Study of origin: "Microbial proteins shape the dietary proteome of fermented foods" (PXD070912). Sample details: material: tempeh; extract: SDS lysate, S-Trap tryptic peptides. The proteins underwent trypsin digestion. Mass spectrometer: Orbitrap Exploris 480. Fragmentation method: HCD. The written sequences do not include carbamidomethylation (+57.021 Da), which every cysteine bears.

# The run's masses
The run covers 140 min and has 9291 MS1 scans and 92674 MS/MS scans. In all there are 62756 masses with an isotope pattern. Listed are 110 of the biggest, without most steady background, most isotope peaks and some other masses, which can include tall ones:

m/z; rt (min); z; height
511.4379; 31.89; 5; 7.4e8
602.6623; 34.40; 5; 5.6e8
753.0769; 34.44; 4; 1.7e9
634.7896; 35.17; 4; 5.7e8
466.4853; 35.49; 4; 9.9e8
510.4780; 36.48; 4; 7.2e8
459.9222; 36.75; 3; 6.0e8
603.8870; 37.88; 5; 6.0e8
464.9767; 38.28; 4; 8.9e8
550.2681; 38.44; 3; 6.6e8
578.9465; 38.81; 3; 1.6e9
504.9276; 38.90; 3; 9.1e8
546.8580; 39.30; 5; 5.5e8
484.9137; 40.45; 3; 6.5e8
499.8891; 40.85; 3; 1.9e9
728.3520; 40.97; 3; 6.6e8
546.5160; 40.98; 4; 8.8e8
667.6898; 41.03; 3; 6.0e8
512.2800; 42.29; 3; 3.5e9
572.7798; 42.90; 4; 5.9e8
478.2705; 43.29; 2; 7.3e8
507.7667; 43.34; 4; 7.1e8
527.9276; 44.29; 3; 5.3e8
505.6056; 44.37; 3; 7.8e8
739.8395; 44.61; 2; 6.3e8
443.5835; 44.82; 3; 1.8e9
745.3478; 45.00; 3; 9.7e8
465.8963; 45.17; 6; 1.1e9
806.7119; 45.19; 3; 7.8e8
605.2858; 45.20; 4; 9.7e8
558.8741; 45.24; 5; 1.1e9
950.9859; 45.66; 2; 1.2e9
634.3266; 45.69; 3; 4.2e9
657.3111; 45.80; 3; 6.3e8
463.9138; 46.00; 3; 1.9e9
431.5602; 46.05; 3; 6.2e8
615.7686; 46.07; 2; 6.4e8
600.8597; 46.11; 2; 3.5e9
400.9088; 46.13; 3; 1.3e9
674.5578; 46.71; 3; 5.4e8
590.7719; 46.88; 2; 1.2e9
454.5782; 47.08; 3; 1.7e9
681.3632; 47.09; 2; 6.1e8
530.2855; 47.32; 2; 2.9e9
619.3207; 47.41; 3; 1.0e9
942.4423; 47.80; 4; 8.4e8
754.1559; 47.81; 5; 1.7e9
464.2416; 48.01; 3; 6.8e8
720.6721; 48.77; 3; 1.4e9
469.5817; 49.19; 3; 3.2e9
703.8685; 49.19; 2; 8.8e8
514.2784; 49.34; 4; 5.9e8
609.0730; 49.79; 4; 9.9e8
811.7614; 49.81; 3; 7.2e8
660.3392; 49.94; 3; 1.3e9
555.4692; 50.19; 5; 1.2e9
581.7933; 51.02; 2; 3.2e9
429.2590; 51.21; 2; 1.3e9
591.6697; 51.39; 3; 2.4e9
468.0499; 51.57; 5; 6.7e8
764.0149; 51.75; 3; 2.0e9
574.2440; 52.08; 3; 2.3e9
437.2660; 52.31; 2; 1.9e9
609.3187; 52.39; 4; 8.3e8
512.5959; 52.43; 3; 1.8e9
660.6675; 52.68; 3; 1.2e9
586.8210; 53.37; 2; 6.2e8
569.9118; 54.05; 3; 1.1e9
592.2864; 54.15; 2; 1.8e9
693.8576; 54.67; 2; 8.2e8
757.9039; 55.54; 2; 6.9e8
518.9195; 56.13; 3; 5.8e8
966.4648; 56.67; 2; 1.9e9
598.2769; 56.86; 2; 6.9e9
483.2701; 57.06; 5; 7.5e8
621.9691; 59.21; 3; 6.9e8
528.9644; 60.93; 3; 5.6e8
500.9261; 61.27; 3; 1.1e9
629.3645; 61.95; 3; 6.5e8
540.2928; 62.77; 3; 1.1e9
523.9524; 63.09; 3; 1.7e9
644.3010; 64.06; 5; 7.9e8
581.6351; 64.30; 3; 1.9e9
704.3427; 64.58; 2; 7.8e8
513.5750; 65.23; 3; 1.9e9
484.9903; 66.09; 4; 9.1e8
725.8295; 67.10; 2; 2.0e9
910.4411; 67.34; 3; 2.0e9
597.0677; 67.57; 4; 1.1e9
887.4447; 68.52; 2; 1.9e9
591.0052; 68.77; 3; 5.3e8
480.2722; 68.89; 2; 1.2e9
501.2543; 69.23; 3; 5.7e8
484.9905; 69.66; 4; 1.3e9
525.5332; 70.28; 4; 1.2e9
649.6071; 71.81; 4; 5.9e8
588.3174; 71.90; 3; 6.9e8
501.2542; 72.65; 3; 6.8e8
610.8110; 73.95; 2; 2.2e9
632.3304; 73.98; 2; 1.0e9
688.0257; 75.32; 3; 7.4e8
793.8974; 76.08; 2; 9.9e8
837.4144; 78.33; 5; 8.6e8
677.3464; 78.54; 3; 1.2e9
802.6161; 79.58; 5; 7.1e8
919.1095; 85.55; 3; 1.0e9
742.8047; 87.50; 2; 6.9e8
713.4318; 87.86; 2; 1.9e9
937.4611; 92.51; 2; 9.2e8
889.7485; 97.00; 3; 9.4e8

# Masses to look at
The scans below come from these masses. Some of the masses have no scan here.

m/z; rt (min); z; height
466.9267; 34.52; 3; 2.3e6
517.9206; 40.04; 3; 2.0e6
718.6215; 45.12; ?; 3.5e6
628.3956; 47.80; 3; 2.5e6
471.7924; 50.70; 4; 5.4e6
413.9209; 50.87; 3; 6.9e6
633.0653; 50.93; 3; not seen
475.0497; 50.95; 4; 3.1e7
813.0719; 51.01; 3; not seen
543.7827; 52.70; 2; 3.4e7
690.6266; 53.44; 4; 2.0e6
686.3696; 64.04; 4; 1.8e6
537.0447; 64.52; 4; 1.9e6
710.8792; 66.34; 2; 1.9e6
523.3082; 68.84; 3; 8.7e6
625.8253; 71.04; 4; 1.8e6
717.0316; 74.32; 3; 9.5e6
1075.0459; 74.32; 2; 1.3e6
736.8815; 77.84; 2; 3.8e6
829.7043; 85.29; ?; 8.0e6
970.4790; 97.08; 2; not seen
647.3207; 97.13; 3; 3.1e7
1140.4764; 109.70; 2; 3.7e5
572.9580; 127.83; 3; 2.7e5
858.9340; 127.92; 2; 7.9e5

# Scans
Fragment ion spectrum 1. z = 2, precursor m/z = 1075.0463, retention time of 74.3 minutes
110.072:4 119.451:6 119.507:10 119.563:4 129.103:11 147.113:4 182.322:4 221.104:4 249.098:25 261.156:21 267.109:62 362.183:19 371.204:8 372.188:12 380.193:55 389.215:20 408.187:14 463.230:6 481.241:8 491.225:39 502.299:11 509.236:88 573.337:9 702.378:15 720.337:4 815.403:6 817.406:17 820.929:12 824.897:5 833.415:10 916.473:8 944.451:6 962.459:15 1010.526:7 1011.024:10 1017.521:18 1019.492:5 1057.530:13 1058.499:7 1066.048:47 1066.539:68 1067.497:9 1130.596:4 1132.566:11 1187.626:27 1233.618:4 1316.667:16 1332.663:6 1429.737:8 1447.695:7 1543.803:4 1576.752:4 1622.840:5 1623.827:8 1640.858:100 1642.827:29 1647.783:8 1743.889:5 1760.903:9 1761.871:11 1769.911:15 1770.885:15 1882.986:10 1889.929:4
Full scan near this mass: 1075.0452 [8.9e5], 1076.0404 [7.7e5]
Marked peaks: y1 +K (147.113), y2 +N (261.156), y3 +Q (389.215), y4 +I (502.299), y5 +A (573.337), y6 +E (702.378), y7 +D (817.406), y8 +V (916.473), y9 +T (1017.521), y10 +L (1130.596), y11 +G (1187.626), y12 +E (1316.667), y13 +L (1429.737), y14 +N (1543.803), y15 +P (1640.858), y15++ (820.929), y16 +E (1769.911), y17 +L (1882.986), y18++ +H (1010.526), b2 +EH (267.109), b3 +L (380.193), b4 +E (509.236), b6 +PN (720.337), b7 +L (833.415), b8 +E (962.459), b9 +G (1019.492), b10 +L (1132.566), b11 +T (1233.618), b13 +VD (1447.695), b14 +E (1576.752), b15 +A (1647.783), y1-H2O (129.103), y3-H2O (371.204), y3-NH3 (372.188), y15-H2O (1622.840), y15-NH3 (1623.827), b2-H2O (249.098), b3-H2O (362.183), b4-H2O (491.225), b7-H2O (815.403), b8-H2O (944.451), a4 (481.241), prec-H2O++ (1066.048), prec-NH3++ (1066.539), Imm-H (110.072), y18++ M+1 (1011.024)
Rank 1: EHLEPNLEGLTVDEAIQNK, probability 0.99

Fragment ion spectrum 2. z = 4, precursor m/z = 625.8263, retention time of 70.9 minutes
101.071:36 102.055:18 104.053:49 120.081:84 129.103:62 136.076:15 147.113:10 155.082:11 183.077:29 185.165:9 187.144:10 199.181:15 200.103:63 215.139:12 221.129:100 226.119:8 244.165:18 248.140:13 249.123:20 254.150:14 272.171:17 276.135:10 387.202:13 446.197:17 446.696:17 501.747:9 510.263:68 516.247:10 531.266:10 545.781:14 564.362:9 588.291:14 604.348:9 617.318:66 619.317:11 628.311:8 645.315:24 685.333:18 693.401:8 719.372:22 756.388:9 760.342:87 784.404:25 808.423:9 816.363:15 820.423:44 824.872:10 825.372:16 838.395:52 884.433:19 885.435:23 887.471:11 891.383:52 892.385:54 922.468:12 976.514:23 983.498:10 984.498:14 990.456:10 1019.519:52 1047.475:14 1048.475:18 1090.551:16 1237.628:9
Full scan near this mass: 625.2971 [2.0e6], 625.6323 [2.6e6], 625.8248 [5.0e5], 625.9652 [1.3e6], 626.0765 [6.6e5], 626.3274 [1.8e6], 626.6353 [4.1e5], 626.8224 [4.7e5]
Marked peaks: y1 +K (147.113), y6 (693.401), y7 +D (808.423), y8 +N (922.468), y9 +P (1019.519), y9++ (510.263), y10 +A (1090.551), y10++ (545.781), y11 +F (1237.628), y11++ (619.317), b2 +TF (249.123), y1-H2O (129.103), y9-NH3++ (501.747), a2 (221.129), Imm-Q (101.071), Imm-E (102.055), Imm-F (120.081)
Rank 1: TFQSTADKGLTIFAPNDEAFKAK, probability 0.90

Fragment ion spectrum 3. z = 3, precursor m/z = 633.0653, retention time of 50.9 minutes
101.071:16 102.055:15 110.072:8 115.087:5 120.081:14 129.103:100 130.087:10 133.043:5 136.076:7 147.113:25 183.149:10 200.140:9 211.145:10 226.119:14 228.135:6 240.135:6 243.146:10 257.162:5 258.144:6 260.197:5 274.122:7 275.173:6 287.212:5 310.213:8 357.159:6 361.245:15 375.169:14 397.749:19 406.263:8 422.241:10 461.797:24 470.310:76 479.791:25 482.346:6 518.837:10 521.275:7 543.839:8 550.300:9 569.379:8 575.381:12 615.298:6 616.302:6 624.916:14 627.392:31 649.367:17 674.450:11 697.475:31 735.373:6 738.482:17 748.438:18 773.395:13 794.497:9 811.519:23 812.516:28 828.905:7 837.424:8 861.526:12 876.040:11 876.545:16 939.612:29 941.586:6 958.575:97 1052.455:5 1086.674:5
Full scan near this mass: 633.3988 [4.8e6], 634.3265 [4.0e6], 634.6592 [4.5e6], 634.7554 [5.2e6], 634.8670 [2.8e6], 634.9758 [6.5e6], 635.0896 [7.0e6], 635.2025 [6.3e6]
Marked peaks: no ion series assigned
Rank 1: unidentified

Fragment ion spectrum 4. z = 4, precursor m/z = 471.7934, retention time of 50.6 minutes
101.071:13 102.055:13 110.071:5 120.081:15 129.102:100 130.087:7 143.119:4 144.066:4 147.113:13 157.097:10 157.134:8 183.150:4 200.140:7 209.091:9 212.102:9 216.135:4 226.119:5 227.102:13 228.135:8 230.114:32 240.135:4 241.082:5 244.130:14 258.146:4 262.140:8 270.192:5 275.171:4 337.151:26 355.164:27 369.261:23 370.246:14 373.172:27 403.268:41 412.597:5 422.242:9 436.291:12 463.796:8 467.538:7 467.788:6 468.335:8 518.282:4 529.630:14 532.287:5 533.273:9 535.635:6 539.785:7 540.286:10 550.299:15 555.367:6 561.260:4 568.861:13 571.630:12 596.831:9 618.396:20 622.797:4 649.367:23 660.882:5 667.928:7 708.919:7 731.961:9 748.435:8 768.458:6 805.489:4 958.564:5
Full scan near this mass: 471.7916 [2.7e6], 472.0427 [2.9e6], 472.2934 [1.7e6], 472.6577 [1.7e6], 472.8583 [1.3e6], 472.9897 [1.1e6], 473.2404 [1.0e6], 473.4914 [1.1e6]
Marked peaks: y1 +K (147.113), y2 +Q (275.171), y3 +F (422.242), y4 +Q (550.299), y5 +V (649.367), y6 +V (748.435), y8 +PL (958.564), y12++ (708.919), b2 +RL (270.192), b3 +V (369.261), b4 +V (468.335), b5 +S (555.367), b8++ +KN(deam)K (463.796), b10++ +PL (568.861), b11++ +V (618.396), b11+++ (412.597), b12++ +V (667.928), b13++ +Q (731.961), b14++ +F (805.489), y1-H2O (129.102), y1-NH3 (130.087), y2-NH3 (258.146), y4-H2O (532.287), y4-NH3 (533.273), prec-NH3++++ (467.538), Imm-Q (101.071), Imm-F (120.081), prec-NH3++++ M+1 (467.788)
Rank 1: RLVVSKN(deam)KPLVVQFQK, probability 0.90

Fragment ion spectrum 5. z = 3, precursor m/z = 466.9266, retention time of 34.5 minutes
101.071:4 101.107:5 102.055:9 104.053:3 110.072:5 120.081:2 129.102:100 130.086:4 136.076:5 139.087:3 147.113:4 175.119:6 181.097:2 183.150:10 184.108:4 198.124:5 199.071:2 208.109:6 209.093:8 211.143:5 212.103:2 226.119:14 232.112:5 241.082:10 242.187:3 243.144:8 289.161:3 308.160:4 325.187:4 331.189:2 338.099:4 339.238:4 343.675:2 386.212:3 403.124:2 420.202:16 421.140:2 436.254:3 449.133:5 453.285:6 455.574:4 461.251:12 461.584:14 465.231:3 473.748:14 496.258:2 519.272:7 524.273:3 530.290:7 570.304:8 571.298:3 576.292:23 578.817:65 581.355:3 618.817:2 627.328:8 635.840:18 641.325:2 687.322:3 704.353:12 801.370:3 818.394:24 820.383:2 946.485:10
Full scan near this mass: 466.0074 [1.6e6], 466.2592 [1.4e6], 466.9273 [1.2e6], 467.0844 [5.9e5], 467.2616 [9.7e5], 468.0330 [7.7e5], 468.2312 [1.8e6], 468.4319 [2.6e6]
Marked peaks: y1 +K (147.113), y6 (704.353), y7 +N (818.394), y8 +K (946.485), y8++ (473.748), y9++ +L (530.290), y10++ +P (578.817), y10+++ (386.212), y11++ +N (635.840), b2 +KN (243.144), b4 +PL (453.285), b10++ (570.304), y1-H2O (129.102), y1-NH3 (130.086), y6-NH3 (687.322), y6-H2O++ (343.675), y7-NH3 (801.370), y8-NH3++ (465.231), y11-NH3++ (627.328), b2-NH3 (226.119), b4-NH3 (436.254), a1 (101.107), prec-NH3+++ (461.251), int NP-CO (184.108), int PL (211.143), int NP (212.103), int PLK (339.238), Imm-M (104.053), prec-NH3+++ M+1 (461.584)
Rank 1: KNPLKNLN(-nh3)SM(ox)LK, probability 0.35

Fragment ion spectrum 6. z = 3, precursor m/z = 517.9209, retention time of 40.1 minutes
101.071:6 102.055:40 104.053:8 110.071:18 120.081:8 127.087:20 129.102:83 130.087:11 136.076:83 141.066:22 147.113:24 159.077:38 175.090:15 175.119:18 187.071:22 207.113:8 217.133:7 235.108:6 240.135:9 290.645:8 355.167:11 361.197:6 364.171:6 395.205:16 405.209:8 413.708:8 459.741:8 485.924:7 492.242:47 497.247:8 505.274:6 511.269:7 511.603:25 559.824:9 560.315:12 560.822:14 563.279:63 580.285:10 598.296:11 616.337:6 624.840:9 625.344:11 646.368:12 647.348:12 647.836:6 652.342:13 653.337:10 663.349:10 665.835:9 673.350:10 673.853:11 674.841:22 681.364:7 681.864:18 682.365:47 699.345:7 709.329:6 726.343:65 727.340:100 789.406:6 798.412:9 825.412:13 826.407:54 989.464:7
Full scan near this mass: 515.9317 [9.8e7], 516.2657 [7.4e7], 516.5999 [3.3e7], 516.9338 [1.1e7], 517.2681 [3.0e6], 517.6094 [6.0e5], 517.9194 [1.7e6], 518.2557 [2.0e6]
Marked peaks: y1 +R (175.119), y3 +TE (405.209), y4 +S (492.242), y5 +A (563.279), y6 +Y (726.343), y7 +V (825.412), b5 (497.247), b6 +T (598.296), b7 +E (727.340), b7++ (364.171), b8 +V (826.407), b8++ (413.708), b9 +Y (989.464), b6-H2O (580.285), b6-H2O++ (290.645), b7-H2O (709.329), b7-H2O++ (355.167), a7 (699.345), a8 (798.412), int AS-H2O (141.066), int AS (159.077), int DA (187.071), int YA-CO (207.113), int YA (235.108), Imm-E (102.055), Imm-Y (136.076)
Rank 1: RPGDATEVYASTER, probability 0.99

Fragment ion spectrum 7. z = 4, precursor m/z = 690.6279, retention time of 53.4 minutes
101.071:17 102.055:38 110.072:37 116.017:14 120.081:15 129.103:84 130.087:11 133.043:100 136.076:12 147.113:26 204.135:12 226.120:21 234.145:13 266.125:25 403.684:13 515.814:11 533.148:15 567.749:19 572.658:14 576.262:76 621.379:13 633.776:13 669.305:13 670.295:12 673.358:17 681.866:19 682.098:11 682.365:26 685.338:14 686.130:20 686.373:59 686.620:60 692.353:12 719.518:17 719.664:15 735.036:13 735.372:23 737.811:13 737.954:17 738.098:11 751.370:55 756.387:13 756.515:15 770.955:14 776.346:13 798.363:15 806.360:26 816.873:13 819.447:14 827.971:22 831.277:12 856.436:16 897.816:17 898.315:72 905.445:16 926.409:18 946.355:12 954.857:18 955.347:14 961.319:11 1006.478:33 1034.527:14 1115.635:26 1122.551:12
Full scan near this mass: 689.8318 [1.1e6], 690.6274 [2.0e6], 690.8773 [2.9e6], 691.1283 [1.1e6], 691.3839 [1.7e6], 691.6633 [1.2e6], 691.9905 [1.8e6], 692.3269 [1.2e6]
Marked peaks: y1 +K (147.113), y2 +G (204.135), y6 (669.305), y7 +H (806.360), y7++ (403.684), y8 +V (905.445), y9 +T (1006.478), y14++ (751.370), y16++ +PI (856.436), b15++ (770.955), b16++ +N (827.971), y1-H2O (129.103), y1-NH3 (130.087), b10-H2O++ (515.814), b12-NH3++ (621.379), a1 (101.071), prec-H2O++++ (686.130), prec-NH3++++ (686.373), Imm-H (110.072), Imm-F (120.081), Imm-C(cam) (133.043), prec-NH3++++ M+1 (686.620)
Rank 1: QLLRPGTGPKPIPGQNVTVHCTGFGK, probability 0.90

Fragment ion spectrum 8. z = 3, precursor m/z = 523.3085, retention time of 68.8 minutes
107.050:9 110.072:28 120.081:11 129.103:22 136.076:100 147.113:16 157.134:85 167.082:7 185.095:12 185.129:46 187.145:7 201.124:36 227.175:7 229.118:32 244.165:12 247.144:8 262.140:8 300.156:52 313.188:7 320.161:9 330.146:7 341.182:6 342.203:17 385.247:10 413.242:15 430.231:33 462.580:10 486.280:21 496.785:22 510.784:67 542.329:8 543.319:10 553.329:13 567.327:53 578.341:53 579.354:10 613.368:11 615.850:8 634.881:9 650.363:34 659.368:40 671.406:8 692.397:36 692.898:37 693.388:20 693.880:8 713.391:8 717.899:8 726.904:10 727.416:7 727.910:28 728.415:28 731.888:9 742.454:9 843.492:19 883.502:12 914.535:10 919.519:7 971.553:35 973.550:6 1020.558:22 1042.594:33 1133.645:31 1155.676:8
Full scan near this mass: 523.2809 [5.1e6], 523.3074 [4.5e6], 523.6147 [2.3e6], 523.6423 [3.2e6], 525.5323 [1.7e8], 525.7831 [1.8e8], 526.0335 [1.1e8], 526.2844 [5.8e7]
Marked peaks: y1 +K (147.113), y2 +D (262.140), y4 +PA (430.231), y5 +L (543.319), y6 +K (671.406), y7 +A (742.454), y8 +T (843.492), y9 +A (914.535), y10 +G (971.553), y10++ (486.280), y11 +A (1042.594), y12 +L (1155.676), y12++ (578.341), y13++ +I (634.881), y14++ +D (692.397), y15++ +A (727.910), b2 +LA (185.129), b3 +D (300.156), b4 +I (413.242), y1-H2O (129.103), b6-H2O (579.354), a2 (157.134), a4 (385.247), int LAGA (313.188), int DIL (342.203), y14++ M+1 (692.898), y15++ M+1 (728.415)
Rank 1: LADILAGATAKLPADK, probability 0.99

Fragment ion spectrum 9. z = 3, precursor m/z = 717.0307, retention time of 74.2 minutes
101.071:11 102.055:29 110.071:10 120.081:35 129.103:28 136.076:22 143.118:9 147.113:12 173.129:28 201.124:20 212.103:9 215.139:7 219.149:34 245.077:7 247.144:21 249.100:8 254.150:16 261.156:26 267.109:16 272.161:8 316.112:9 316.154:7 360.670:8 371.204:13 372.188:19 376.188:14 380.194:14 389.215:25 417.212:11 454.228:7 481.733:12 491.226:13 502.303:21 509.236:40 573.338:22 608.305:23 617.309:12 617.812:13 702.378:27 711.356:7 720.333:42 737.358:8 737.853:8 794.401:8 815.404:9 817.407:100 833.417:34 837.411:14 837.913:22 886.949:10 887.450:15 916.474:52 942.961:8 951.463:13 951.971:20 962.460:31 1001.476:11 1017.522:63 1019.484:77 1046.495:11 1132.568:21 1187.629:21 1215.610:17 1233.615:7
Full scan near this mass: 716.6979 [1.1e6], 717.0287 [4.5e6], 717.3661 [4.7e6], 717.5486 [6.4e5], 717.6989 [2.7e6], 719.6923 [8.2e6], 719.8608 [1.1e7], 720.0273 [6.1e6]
Same neutral mass as scan 1, at another charge and at about the same time. Recurring here: scan 1's y3, y4, y5, y6, y7, y8, y9 and y11.
Marked peaks: y1 +K (147.113), y2 +N (261.156), y3 +Q (389.215), y4 +I (502.303), y5 +A (573.338), y6 +E (702.378), y7 +D (817.407), y8 +V (916.474), y9 +T (1017.522), y11 +GL (1187.629), b2 +EH (267.109), b3 +L (380.194), b4 +E (509.236), b6 +PN (720.333), b6++ (360.670), b7 +L (833.417), b7++ (417.212), b8 +E (962.460), b8++ (481.733), b9 +G (1019.484), b10 +L (1132.568), b11 +T (1233.615), b11++ (617.309), y1-H2O (129.103), y3-H2O (371.204), y3-NH3 (372.188), b2-H2O (249.100), b4-H2O (491.226), b7-H2O (815.404), b9-H2O (1001.476), b11-H2O (1215.610), b11-H2O++ (608.305), a1 (102.055), prec-NH3+++ (711.356), int TV-CO (173.129), int TV (201.124), int PN (212.103), int LT (215.139), int DE (245.077), int GLT-H2O (254.150), int GLT (272.161), int DEA (316.112), int LEPN (454.228), Imm-Q (101.071), Imm-H (110.071), b11++ M+1 (617.812)
Rank 1: EHLEPNLEGLTVDEAIQNK, probability 0.99

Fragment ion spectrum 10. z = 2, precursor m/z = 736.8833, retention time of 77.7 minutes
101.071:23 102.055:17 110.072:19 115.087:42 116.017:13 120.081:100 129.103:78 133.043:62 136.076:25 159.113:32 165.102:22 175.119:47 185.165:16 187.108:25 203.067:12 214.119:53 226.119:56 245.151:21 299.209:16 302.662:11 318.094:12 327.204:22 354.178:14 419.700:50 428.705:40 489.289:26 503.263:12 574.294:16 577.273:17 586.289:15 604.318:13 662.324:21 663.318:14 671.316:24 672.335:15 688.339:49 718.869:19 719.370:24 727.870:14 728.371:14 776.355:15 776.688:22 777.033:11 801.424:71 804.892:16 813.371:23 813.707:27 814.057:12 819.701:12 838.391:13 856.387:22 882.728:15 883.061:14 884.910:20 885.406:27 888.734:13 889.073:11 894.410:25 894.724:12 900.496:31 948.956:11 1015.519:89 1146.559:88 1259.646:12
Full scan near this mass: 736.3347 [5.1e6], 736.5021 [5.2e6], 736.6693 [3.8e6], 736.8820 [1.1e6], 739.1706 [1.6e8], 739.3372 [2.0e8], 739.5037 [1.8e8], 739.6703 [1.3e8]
Marked peaks: no ion series assigned
Rank 1: not identified

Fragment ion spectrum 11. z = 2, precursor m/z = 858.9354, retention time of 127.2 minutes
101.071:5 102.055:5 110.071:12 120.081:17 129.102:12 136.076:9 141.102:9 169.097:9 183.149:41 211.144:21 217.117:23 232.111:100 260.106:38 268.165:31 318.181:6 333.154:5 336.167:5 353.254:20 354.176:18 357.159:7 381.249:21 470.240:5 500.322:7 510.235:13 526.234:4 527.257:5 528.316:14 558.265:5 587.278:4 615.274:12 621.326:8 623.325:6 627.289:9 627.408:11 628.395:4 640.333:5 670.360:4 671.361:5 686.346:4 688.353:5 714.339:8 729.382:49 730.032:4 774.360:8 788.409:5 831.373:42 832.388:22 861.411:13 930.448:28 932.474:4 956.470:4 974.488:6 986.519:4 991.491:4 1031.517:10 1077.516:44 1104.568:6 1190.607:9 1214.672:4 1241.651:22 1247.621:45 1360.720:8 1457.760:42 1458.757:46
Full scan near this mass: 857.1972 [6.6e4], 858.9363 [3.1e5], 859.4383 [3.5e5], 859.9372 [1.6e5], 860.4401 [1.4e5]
Marked peaks: y2 +PT (217.117), y3 +H (354.176), y5 +CI (627.289), y6 +F (774.360), y7 +G (831.373), y8 +V (930.448), y9 +F (1077.516), y10 +L (1190.607), y11 +G (1247.621), y12 +I (1360.720), y13 +P (1457.760), y13++ (729.382), b2 +CV (260.106), b3 +P (357.159), b4 +I (470.240), b5 +G (527.257), y1-H2O (102.055), y3-H2O (336.167), a2 (232.111), int PI-CO (183.149), int PI (211.144), int PIG (268.165), int GLF (318.181), int PIGL (381.249), int PIGLF (528.316), Imm-H (110.071), Imm-F (120.081), y13 M+1 (1458.757)
Rank 1: CVPIGLFVGFCIHPT, probability 0.99

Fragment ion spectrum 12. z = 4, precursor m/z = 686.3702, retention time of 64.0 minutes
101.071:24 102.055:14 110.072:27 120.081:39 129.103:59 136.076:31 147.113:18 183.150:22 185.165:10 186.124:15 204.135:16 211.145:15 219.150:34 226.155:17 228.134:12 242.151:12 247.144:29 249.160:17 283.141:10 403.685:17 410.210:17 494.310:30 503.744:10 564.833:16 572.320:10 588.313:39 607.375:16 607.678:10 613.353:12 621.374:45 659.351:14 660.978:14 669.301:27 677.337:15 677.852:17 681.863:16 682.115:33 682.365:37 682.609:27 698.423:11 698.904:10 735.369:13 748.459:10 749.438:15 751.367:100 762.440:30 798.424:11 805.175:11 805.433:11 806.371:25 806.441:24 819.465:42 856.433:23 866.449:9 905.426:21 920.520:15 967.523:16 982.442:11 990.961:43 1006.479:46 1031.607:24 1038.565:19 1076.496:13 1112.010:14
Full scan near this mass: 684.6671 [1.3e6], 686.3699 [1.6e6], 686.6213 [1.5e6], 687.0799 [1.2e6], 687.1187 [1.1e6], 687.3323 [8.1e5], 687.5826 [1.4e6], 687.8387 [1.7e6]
Compared with scan 7, the neutral mass is about 17.03 Da lighter. The peaks in common include that scan's y2, y6, y7, y7++, y8, y9, y14++ and y16++. Moved by the same mass, divided by the ion's charge: that scan's b15++ to 762.440, b16++ to 819.465.
Marked peaks: y1 +K (147.113), y2 +G (204.135), y6 (669.301), y7 +H (806.371), y7++ (403.685), y8 +V (905.426), y9 +T (1006.479), y9++ (503.744), y14++ (751.367), y16++ +PI (856.433), b4 (494.310), b7 +PGT (749.438), b10 +GPK (1031.607), b11++ +P (564.833), b12++ +I (621.374), b15++ +PGQ (762.440), b16++ +N (819.465), b18+++ +VT (613.353), y1-H2O (129.103), y2-H2O (186.124), prec-H2O++++ (681.863), prec-NH3++++ (682.115), int PI-CO (183.150), int PI (211.145), int PK (226.155), int PGQ (283.141), Imm-Q (101.071), Imm-H (110.072), Imm-F (120.081), prec-NH3++++ M+1 (682.365)
Rank 1: (pyro)-QLLRPGTGPKPIPGQNVTVHCTGFGK, probability 0.99

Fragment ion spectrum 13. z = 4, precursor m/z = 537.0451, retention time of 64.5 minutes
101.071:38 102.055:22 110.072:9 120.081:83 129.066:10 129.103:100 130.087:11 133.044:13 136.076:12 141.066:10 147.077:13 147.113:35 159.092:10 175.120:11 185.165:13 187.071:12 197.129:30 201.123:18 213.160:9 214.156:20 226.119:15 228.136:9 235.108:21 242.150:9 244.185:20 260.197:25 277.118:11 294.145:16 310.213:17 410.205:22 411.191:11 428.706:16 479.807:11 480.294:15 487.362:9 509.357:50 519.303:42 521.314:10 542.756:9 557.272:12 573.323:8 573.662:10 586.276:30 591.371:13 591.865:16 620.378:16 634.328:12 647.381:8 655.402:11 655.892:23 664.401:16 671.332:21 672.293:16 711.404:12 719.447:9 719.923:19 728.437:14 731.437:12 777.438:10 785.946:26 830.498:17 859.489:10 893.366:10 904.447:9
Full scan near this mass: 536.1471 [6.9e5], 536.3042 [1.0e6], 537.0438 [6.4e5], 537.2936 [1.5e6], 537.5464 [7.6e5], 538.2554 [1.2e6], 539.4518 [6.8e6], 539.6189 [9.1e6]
Marked peaks: y1 +K (147.113), y2 +L (260.197), y4 +VK (487.362), y4++ (244.185), y6 +ED (731.437), y7 +V (830.498), y8++ +K (479.807), y11++ +QQI (664.401), y12++ +Q (728.437), y13++ +D (785.946), y14++ +F (859.489), y14+++ (573.323), b2 +QL (242.150), y1-H2O (129.103), y1-NH3 (130.087), y10-H2O++ (591.371), y10-NH3++ (591.865), y11-H2O++ (655.402), y11-NH3++ (655.892), y12-NH3++ (719.923), y13-NH3++ (777.438), b4-H2O (410.205), b4-NH3 (411.191), b5-H2O (557.272), b6-H2O (672.293), a1 (101.071), a2 (214.156), int AD (187.071), Imm-E (102.055), Imm-F (120.081), y14+++ M+1 (573.662)
Rank 1: QLADFDQQQIKVEDVKLK, probability 0.99
Apparently also in the isolation window: KSSDDISCVVVKFQ, 3+, precursor 537.94. Ions: y1 (147.077), y2 (294.145), y4 (521.314), y5 (620.378), y6 (719.447), b8 (893.366)

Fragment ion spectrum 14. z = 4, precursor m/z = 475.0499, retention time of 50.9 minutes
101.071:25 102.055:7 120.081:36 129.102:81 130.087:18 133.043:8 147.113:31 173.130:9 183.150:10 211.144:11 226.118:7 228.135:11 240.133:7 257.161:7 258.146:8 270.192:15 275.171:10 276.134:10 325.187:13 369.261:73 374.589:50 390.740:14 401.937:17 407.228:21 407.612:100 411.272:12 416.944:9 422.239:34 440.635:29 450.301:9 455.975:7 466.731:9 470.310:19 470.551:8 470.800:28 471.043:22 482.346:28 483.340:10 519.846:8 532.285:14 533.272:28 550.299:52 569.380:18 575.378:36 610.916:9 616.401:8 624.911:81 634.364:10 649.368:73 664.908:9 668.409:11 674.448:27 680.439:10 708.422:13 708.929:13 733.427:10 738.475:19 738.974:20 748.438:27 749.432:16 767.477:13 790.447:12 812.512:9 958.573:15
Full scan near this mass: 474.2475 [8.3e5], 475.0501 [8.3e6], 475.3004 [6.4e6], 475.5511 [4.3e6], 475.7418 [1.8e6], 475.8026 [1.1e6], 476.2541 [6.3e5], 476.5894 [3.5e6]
Marked peaks: no ion series assigned
Rank 1: no confident match

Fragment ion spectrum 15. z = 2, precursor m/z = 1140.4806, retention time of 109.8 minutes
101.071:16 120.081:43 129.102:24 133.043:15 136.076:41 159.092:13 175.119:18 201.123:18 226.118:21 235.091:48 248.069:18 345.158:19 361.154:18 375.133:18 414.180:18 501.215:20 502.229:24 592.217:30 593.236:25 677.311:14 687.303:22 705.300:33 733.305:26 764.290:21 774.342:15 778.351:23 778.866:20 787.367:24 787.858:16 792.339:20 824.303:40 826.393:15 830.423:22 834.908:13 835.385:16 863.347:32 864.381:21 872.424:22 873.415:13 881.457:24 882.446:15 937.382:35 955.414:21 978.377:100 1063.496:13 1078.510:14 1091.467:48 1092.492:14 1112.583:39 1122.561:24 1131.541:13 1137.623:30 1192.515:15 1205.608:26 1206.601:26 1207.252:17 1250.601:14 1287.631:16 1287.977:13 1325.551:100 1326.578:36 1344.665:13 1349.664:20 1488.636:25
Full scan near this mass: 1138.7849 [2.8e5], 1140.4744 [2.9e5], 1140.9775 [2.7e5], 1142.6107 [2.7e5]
Marked peaks: y2 +TD (235.091), y11 (1325.551), y12 +Y (1488.636), b2 +SC (248.069), b3 +I (361.154), b5 +CA (592.217), b6 +L (705.300), b7 +S (792.339), b8 +Y (955.414), b6-H2O (687.303), b7-H2O (774.342), b8-H2O (937.382), a6 (677.311), int ICA (345.158), int CVD (375.133), int PAQCFC (764.290), Imm-Q (101.071), Imm-F (120.081), Imm-C(cam) (133.043), Imm-Y (136.076)
Rank 1: SCICALSYPAQCFCVDITD, probability 0.80

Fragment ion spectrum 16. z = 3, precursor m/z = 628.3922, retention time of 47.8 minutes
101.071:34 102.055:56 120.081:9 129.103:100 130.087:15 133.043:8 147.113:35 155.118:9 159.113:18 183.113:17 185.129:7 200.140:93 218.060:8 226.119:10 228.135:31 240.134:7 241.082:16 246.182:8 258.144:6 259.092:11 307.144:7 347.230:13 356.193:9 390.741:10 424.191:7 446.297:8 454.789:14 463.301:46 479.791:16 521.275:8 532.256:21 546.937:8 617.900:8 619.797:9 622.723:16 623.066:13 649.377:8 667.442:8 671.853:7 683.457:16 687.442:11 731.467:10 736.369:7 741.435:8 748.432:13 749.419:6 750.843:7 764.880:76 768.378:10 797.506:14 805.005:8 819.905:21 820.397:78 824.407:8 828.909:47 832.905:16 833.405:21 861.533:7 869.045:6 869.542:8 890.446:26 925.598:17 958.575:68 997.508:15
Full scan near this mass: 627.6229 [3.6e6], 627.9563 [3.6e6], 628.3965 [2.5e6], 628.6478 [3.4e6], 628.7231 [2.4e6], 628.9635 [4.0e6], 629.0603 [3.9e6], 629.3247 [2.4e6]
Against scan 4, the neutral mass is about 0.99 Da lighter. Shared peaks include scan 4's y1, y5, y6 and y8. Moved by the same mass, divided by the ion's charge: scan 4's b8++ to 463.301, b11++ to 617.900, b12++ to 667.442, b13++ to 731.467, b14++ to 805.005.
Marked peaks: y1 +K (147.113), y5 (649.377), y6 +V (748.432), y7 +L (861.533), y8 +P (958.575), y8++ (479.791), b6 (683.457), b7 +N (797.506), b8 +K (925.598), b8++ (463.301), b11++ +PLV (617.900), b12++ +V (667.442), b13++ +Q (731.467), b14++ +F (805.005), b15++ +Q (869.045), y1-H2O (129.103), y1-NH3 (130.087), y2-NH3 (258.144), b7-NH3++ (390.741), b8-NH3++ (454.789), prec-NH3+++ (622.723), Imm-Q (101.071), Imm-F (120.081), b15++ M+1 (869.542)
Rank 1: RLVVSKNKPLVVQFQK, probability 0.99

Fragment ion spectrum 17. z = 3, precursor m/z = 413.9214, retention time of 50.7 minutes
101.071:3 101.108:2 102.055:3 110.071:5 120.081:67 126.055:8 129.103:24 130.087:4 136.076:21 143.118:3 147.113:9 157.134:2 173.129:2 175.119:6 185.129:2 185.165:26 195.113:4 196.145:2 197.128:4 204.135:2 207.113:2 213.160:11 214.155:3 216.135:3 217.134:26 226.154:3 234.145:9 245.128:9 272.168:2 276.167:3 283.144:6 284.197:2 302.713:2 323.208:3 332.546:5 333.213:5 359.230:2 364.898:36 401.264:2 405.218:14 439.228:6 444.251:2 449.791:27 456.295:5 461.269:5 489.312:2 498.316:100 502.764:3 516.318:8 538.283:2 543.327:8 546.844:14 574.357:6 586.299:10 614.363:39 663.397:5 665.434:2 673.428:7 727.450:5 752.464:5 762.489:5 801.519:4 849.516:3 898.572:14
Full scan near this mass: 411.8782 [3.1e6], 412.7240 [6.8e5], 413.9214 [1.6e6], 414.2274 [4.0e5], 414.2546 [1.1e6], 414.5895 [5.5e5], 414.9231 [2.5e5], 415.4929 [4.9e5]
Marked peaks: y1 +K (147.113), y2 +S (234.145), y3 +V (333.213), y4 +Q (461.269), y5 +I (574.357), y6 +V (673.428), y7 +K (801.519), y7++ (401.264), y8 +P (898.572), y8++ (449.791), y9++ +P (498.316), y9+++ (332.546), y10++ +P (546.844), y10+++ (364.898), b2 +FP (245.128), y1-H2O (129.103), y1-NH3 (130.087), y2-H2O (216.135), y4-NH3 (444.251), y9-H2O++ (489.312), a2 (217.134), int VI-CO (185.165), int PP (195.113), int VI (213.160), int PK (226.154), int PPK (323.208), int PKVIQV (665.434), Imm-Q (101.071), Imm-K (101.108), Imm-F (120.081)
Rank 1: FPPPKVIQVSK, probability 0.99

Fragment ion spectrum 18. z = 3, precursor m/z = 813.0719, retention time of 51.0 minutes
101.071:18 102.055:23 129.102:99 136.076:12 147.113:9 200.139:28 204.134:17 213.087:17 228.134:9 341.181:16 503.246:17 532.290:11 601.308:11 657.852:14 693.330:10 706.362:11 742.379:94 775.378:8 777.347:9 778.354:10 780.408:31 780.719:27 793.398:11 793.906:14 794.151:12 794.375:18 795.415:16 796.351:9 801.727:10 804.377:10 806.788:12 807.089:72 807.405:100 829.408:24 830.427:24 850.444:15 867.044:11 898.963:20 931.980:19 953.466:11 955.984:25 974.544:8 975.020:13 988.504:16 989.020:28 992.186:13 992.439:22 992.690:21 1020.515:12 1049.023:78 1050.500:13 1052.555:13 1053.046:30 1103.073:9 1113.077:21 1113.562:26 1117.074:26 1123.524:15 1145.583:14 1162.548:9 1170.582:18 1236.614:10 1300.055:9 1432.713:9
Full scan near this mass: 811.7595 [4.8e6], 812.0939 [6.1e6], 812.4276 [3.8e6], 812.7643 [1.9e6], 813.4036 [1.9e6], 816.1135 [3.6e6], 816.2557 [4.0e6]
Marked peaks: no ion series assigned
Rank 1: no peptide assigned

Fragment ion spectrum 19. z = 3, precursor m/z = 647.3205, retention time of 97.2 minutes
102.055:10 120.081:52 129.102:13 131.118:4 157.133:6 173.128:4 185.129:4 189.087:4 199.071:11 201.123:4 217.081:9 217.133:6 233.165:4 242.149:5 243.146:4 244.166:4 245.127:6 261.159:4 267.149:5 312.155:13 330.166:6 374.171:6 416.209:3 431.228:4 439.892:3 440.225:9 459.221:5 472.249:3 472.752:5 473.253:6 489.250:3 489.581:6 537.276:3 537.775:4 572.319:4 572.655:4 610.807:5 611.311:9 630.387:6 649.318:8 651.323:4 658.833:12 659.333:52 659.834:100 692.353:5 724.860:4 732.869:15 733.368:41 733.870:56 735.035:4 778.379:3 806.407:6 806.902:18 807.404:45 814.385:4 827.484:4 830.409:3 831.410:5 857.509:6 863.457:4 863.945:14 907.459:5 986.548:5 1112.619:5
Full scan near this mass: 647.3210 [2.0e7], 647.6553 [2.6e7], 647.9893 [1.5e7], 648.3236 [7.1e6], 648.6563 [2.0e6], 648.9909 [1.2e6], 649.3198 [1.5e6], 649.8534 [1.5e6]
Marked peaks: y7 (830.409), y8++ +L (472.249), y11++ +PFE (658.833), b2 +ES (217.081), b3 +L (330.166), b2-H2O (199.071), b3-H2O (312.155), b4-H2O (459.221), a1 (102.055), a2 (189.087), int PFE (374.171), Imm-F (120.081)
Rank 1: ESLFFPFELPSEERGR, probability 0.90

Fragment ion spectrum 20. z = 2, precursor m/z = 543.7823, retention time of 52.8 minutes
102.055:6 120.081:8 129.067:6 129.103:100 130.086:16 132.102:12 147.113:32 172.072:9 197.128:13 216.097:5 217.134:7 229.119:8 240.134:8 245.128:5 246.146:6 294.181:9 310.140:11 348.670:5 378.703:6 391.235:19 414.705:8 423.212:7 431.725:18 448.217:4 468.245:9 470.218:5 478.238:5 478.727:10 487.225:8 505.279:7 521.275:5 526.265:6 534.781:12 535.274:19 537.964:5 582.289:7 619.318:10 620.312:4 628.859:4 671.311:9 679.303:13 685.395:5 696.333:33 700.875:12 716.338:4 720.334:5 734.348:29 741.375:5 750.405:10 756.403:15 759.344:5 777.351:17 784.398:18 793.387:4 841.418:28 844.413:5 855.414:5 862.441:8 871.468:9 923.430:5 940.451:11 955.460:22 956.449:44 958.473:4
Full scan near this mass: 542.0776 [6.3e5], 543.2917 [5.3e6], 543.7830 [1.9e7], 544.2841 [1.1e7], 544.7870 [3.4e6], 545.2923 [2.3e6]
Marked peaks: y1 +L (132.102), y2 +N (246.146), y8 (871.468), b2 +TN (216.097), b4 +DR (487.225), b6 +PS (671.311), b7 +I (784.398), b8 +G (841.418), b9 +N (955.460), b9++ (478.238), y2-NH3 (229.119), a7 (756.403), prec-H2O++ (534.781), prec-NH3++ (535.274)
Rank 1: TNDRPSIGNL, probability 0.99

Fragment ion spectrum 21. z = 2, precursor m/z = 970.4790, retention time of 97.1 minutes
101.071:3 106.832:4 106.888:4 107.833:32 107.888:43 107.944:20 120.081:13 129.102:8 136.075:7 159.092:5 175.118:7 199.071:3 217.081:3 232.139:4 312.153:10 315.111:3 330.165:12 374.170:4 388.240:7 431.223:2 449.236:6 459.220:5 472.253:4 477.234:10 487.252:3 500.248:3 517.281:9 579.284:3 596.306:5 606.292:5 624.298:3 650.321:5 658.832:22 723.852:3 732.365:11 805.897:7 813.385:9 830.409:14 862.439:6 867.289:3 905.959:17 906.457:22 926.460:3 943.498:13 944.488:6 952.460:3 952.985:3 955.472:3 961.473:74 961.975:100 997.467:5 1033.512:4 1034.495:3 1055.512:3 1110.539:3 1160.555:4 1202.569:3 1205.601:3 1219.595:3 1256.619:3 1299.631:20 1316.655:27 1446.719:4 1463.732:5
Same neutral mass as scan 19, in a different charge state and at about the same time. The peaks in common include that scan's b2, b3, y7, y8++ and y11++.
Marked peaks: y1 +R (175.118), y2 +G (232.139), y3 +R (388.240), y4 +E (517.281), y7 +PSE (830.409), y8 +L (943.498), y8++ (472.253), y10 +FE (1219.595), y11 +P (1316.655), y11++ (658.832), y12 +F (1463.732), y12++ (732.365), y13++ +F (805.897), y14++ +L (862.439), y15++ +S (905.959), b2 +ES (217.081), b3 +L (330.165), b4 +F (477.234), b5 +F (624.298), b8 +PFE (997.467), b9 +L (1110.539), y7-NH3 (813.385), y8-NH3 (926.460), y9-NH3 (1055.512), y10-NH3 (1202.569), y11-NH3 (1299.631), y11-NH3++ (650.321), y12-NH3++ (723.852), b2-H2O (199.071), b3-H2O (312.153), b4-H2O (459.220), b5-H2O (606.292), a4 (449.236), a5 (596.306), prec-H2O++ (961.473), prec-NH3++ (961.975), int PFE (374.170), int PFEL (487.252), Imm-F (120.081), y15++ M+1 (906.457)
Rank 1: ESLFFPFELPSEERGR, probability 0.99

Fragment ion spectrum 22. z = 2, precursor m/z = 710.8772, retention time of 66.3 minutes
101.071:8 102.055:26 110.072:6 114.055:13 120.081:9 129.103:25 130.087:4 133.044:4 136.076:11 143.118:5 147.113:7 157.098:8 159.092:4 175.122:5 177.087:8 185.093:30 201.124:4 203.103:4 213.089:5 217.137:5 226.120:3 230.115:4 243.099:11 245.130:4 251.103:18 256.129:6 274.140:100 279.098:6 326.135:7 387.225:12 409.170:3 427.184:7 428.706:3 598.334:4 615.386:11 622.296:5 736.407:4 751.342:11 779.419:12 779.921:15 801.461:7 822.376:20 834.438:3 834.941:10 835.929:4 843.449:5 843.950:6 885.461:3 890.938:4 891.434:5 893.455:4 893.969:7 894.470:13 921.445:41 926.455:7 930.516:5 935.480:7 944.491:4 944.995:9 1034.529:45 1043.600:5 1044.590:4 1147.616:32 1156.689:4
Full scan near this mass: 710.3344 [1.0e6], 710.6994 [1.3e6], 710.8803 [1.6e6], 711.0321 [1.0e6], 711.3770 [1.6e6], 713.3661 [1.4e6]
Marked peaks: y2 +SA (177.087), y3 +P (274.140), y4 +L (387.225), b6 (622.296), b7 +E (751.342), b8 +A (822.376), b9 +V (921.445), b10 +I (1034.529), b11 +L (1147.616), y3-H2O (256.129), a2 (143.118), a9 (893.455), int PS-CO (157.098), int PS (185.093), Imm-Q (101.071), Imm-E (102.055), Imm-H (110.072)
Rank 1: AVDAQHEAVILPSA, probability 0.99

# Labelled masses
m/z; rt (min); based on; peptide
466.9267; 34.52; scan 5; KNPLKNLN(-nh3)SM(ox)LK (only a guess)
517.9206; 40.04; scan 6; RPGDATEVYASTER
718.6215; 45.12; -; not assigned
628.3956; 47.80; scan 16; RLVVSKNKPLVVQFQK
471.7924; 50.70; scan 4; RLVVSKN(deam)KPLVVQFQK
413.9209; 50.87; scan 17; FPPPKVIQVSK
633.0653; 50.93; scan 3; not assigned
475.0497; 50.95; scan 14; not assigned
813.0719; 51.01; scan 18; not assigned
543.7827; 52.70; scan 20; TNDRPSIGNL
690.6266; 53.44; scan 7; QLLRPGTGPKPIPGQNVTVHCTGFGK
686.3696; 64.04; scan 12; (pyro)-QLLRPGTGPKPIPGQNVTVHCTGFGK
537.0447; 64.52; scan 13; QLADFDQQQIKVEDVKLK
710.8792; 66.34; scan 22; AVDAQHEAVILPSA
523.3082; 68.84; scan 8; LADILAGATAKLPADK
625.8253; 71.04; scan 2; TFQSTADKGLTIFAPNDEAFKAK
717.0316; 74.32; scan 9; EHLEPNLEGLTVDEAIQNK
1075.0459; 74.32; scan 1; EHLEPNLEGLTVDEAIQNK
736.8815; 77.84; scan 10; not assigned
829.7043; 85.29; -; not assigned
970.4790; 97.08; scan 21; ESLFFPFELPSEERGR
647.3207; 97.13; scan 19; ESLFFPFELPSEERGR
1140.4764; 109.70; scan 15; SCICALSYPAQCFCVDITD (uncertain)
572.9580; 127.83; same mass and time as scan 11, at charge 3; CVPIGLFVGFCIHPT
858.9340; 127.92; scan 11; CVPIGLFVGFCIHPT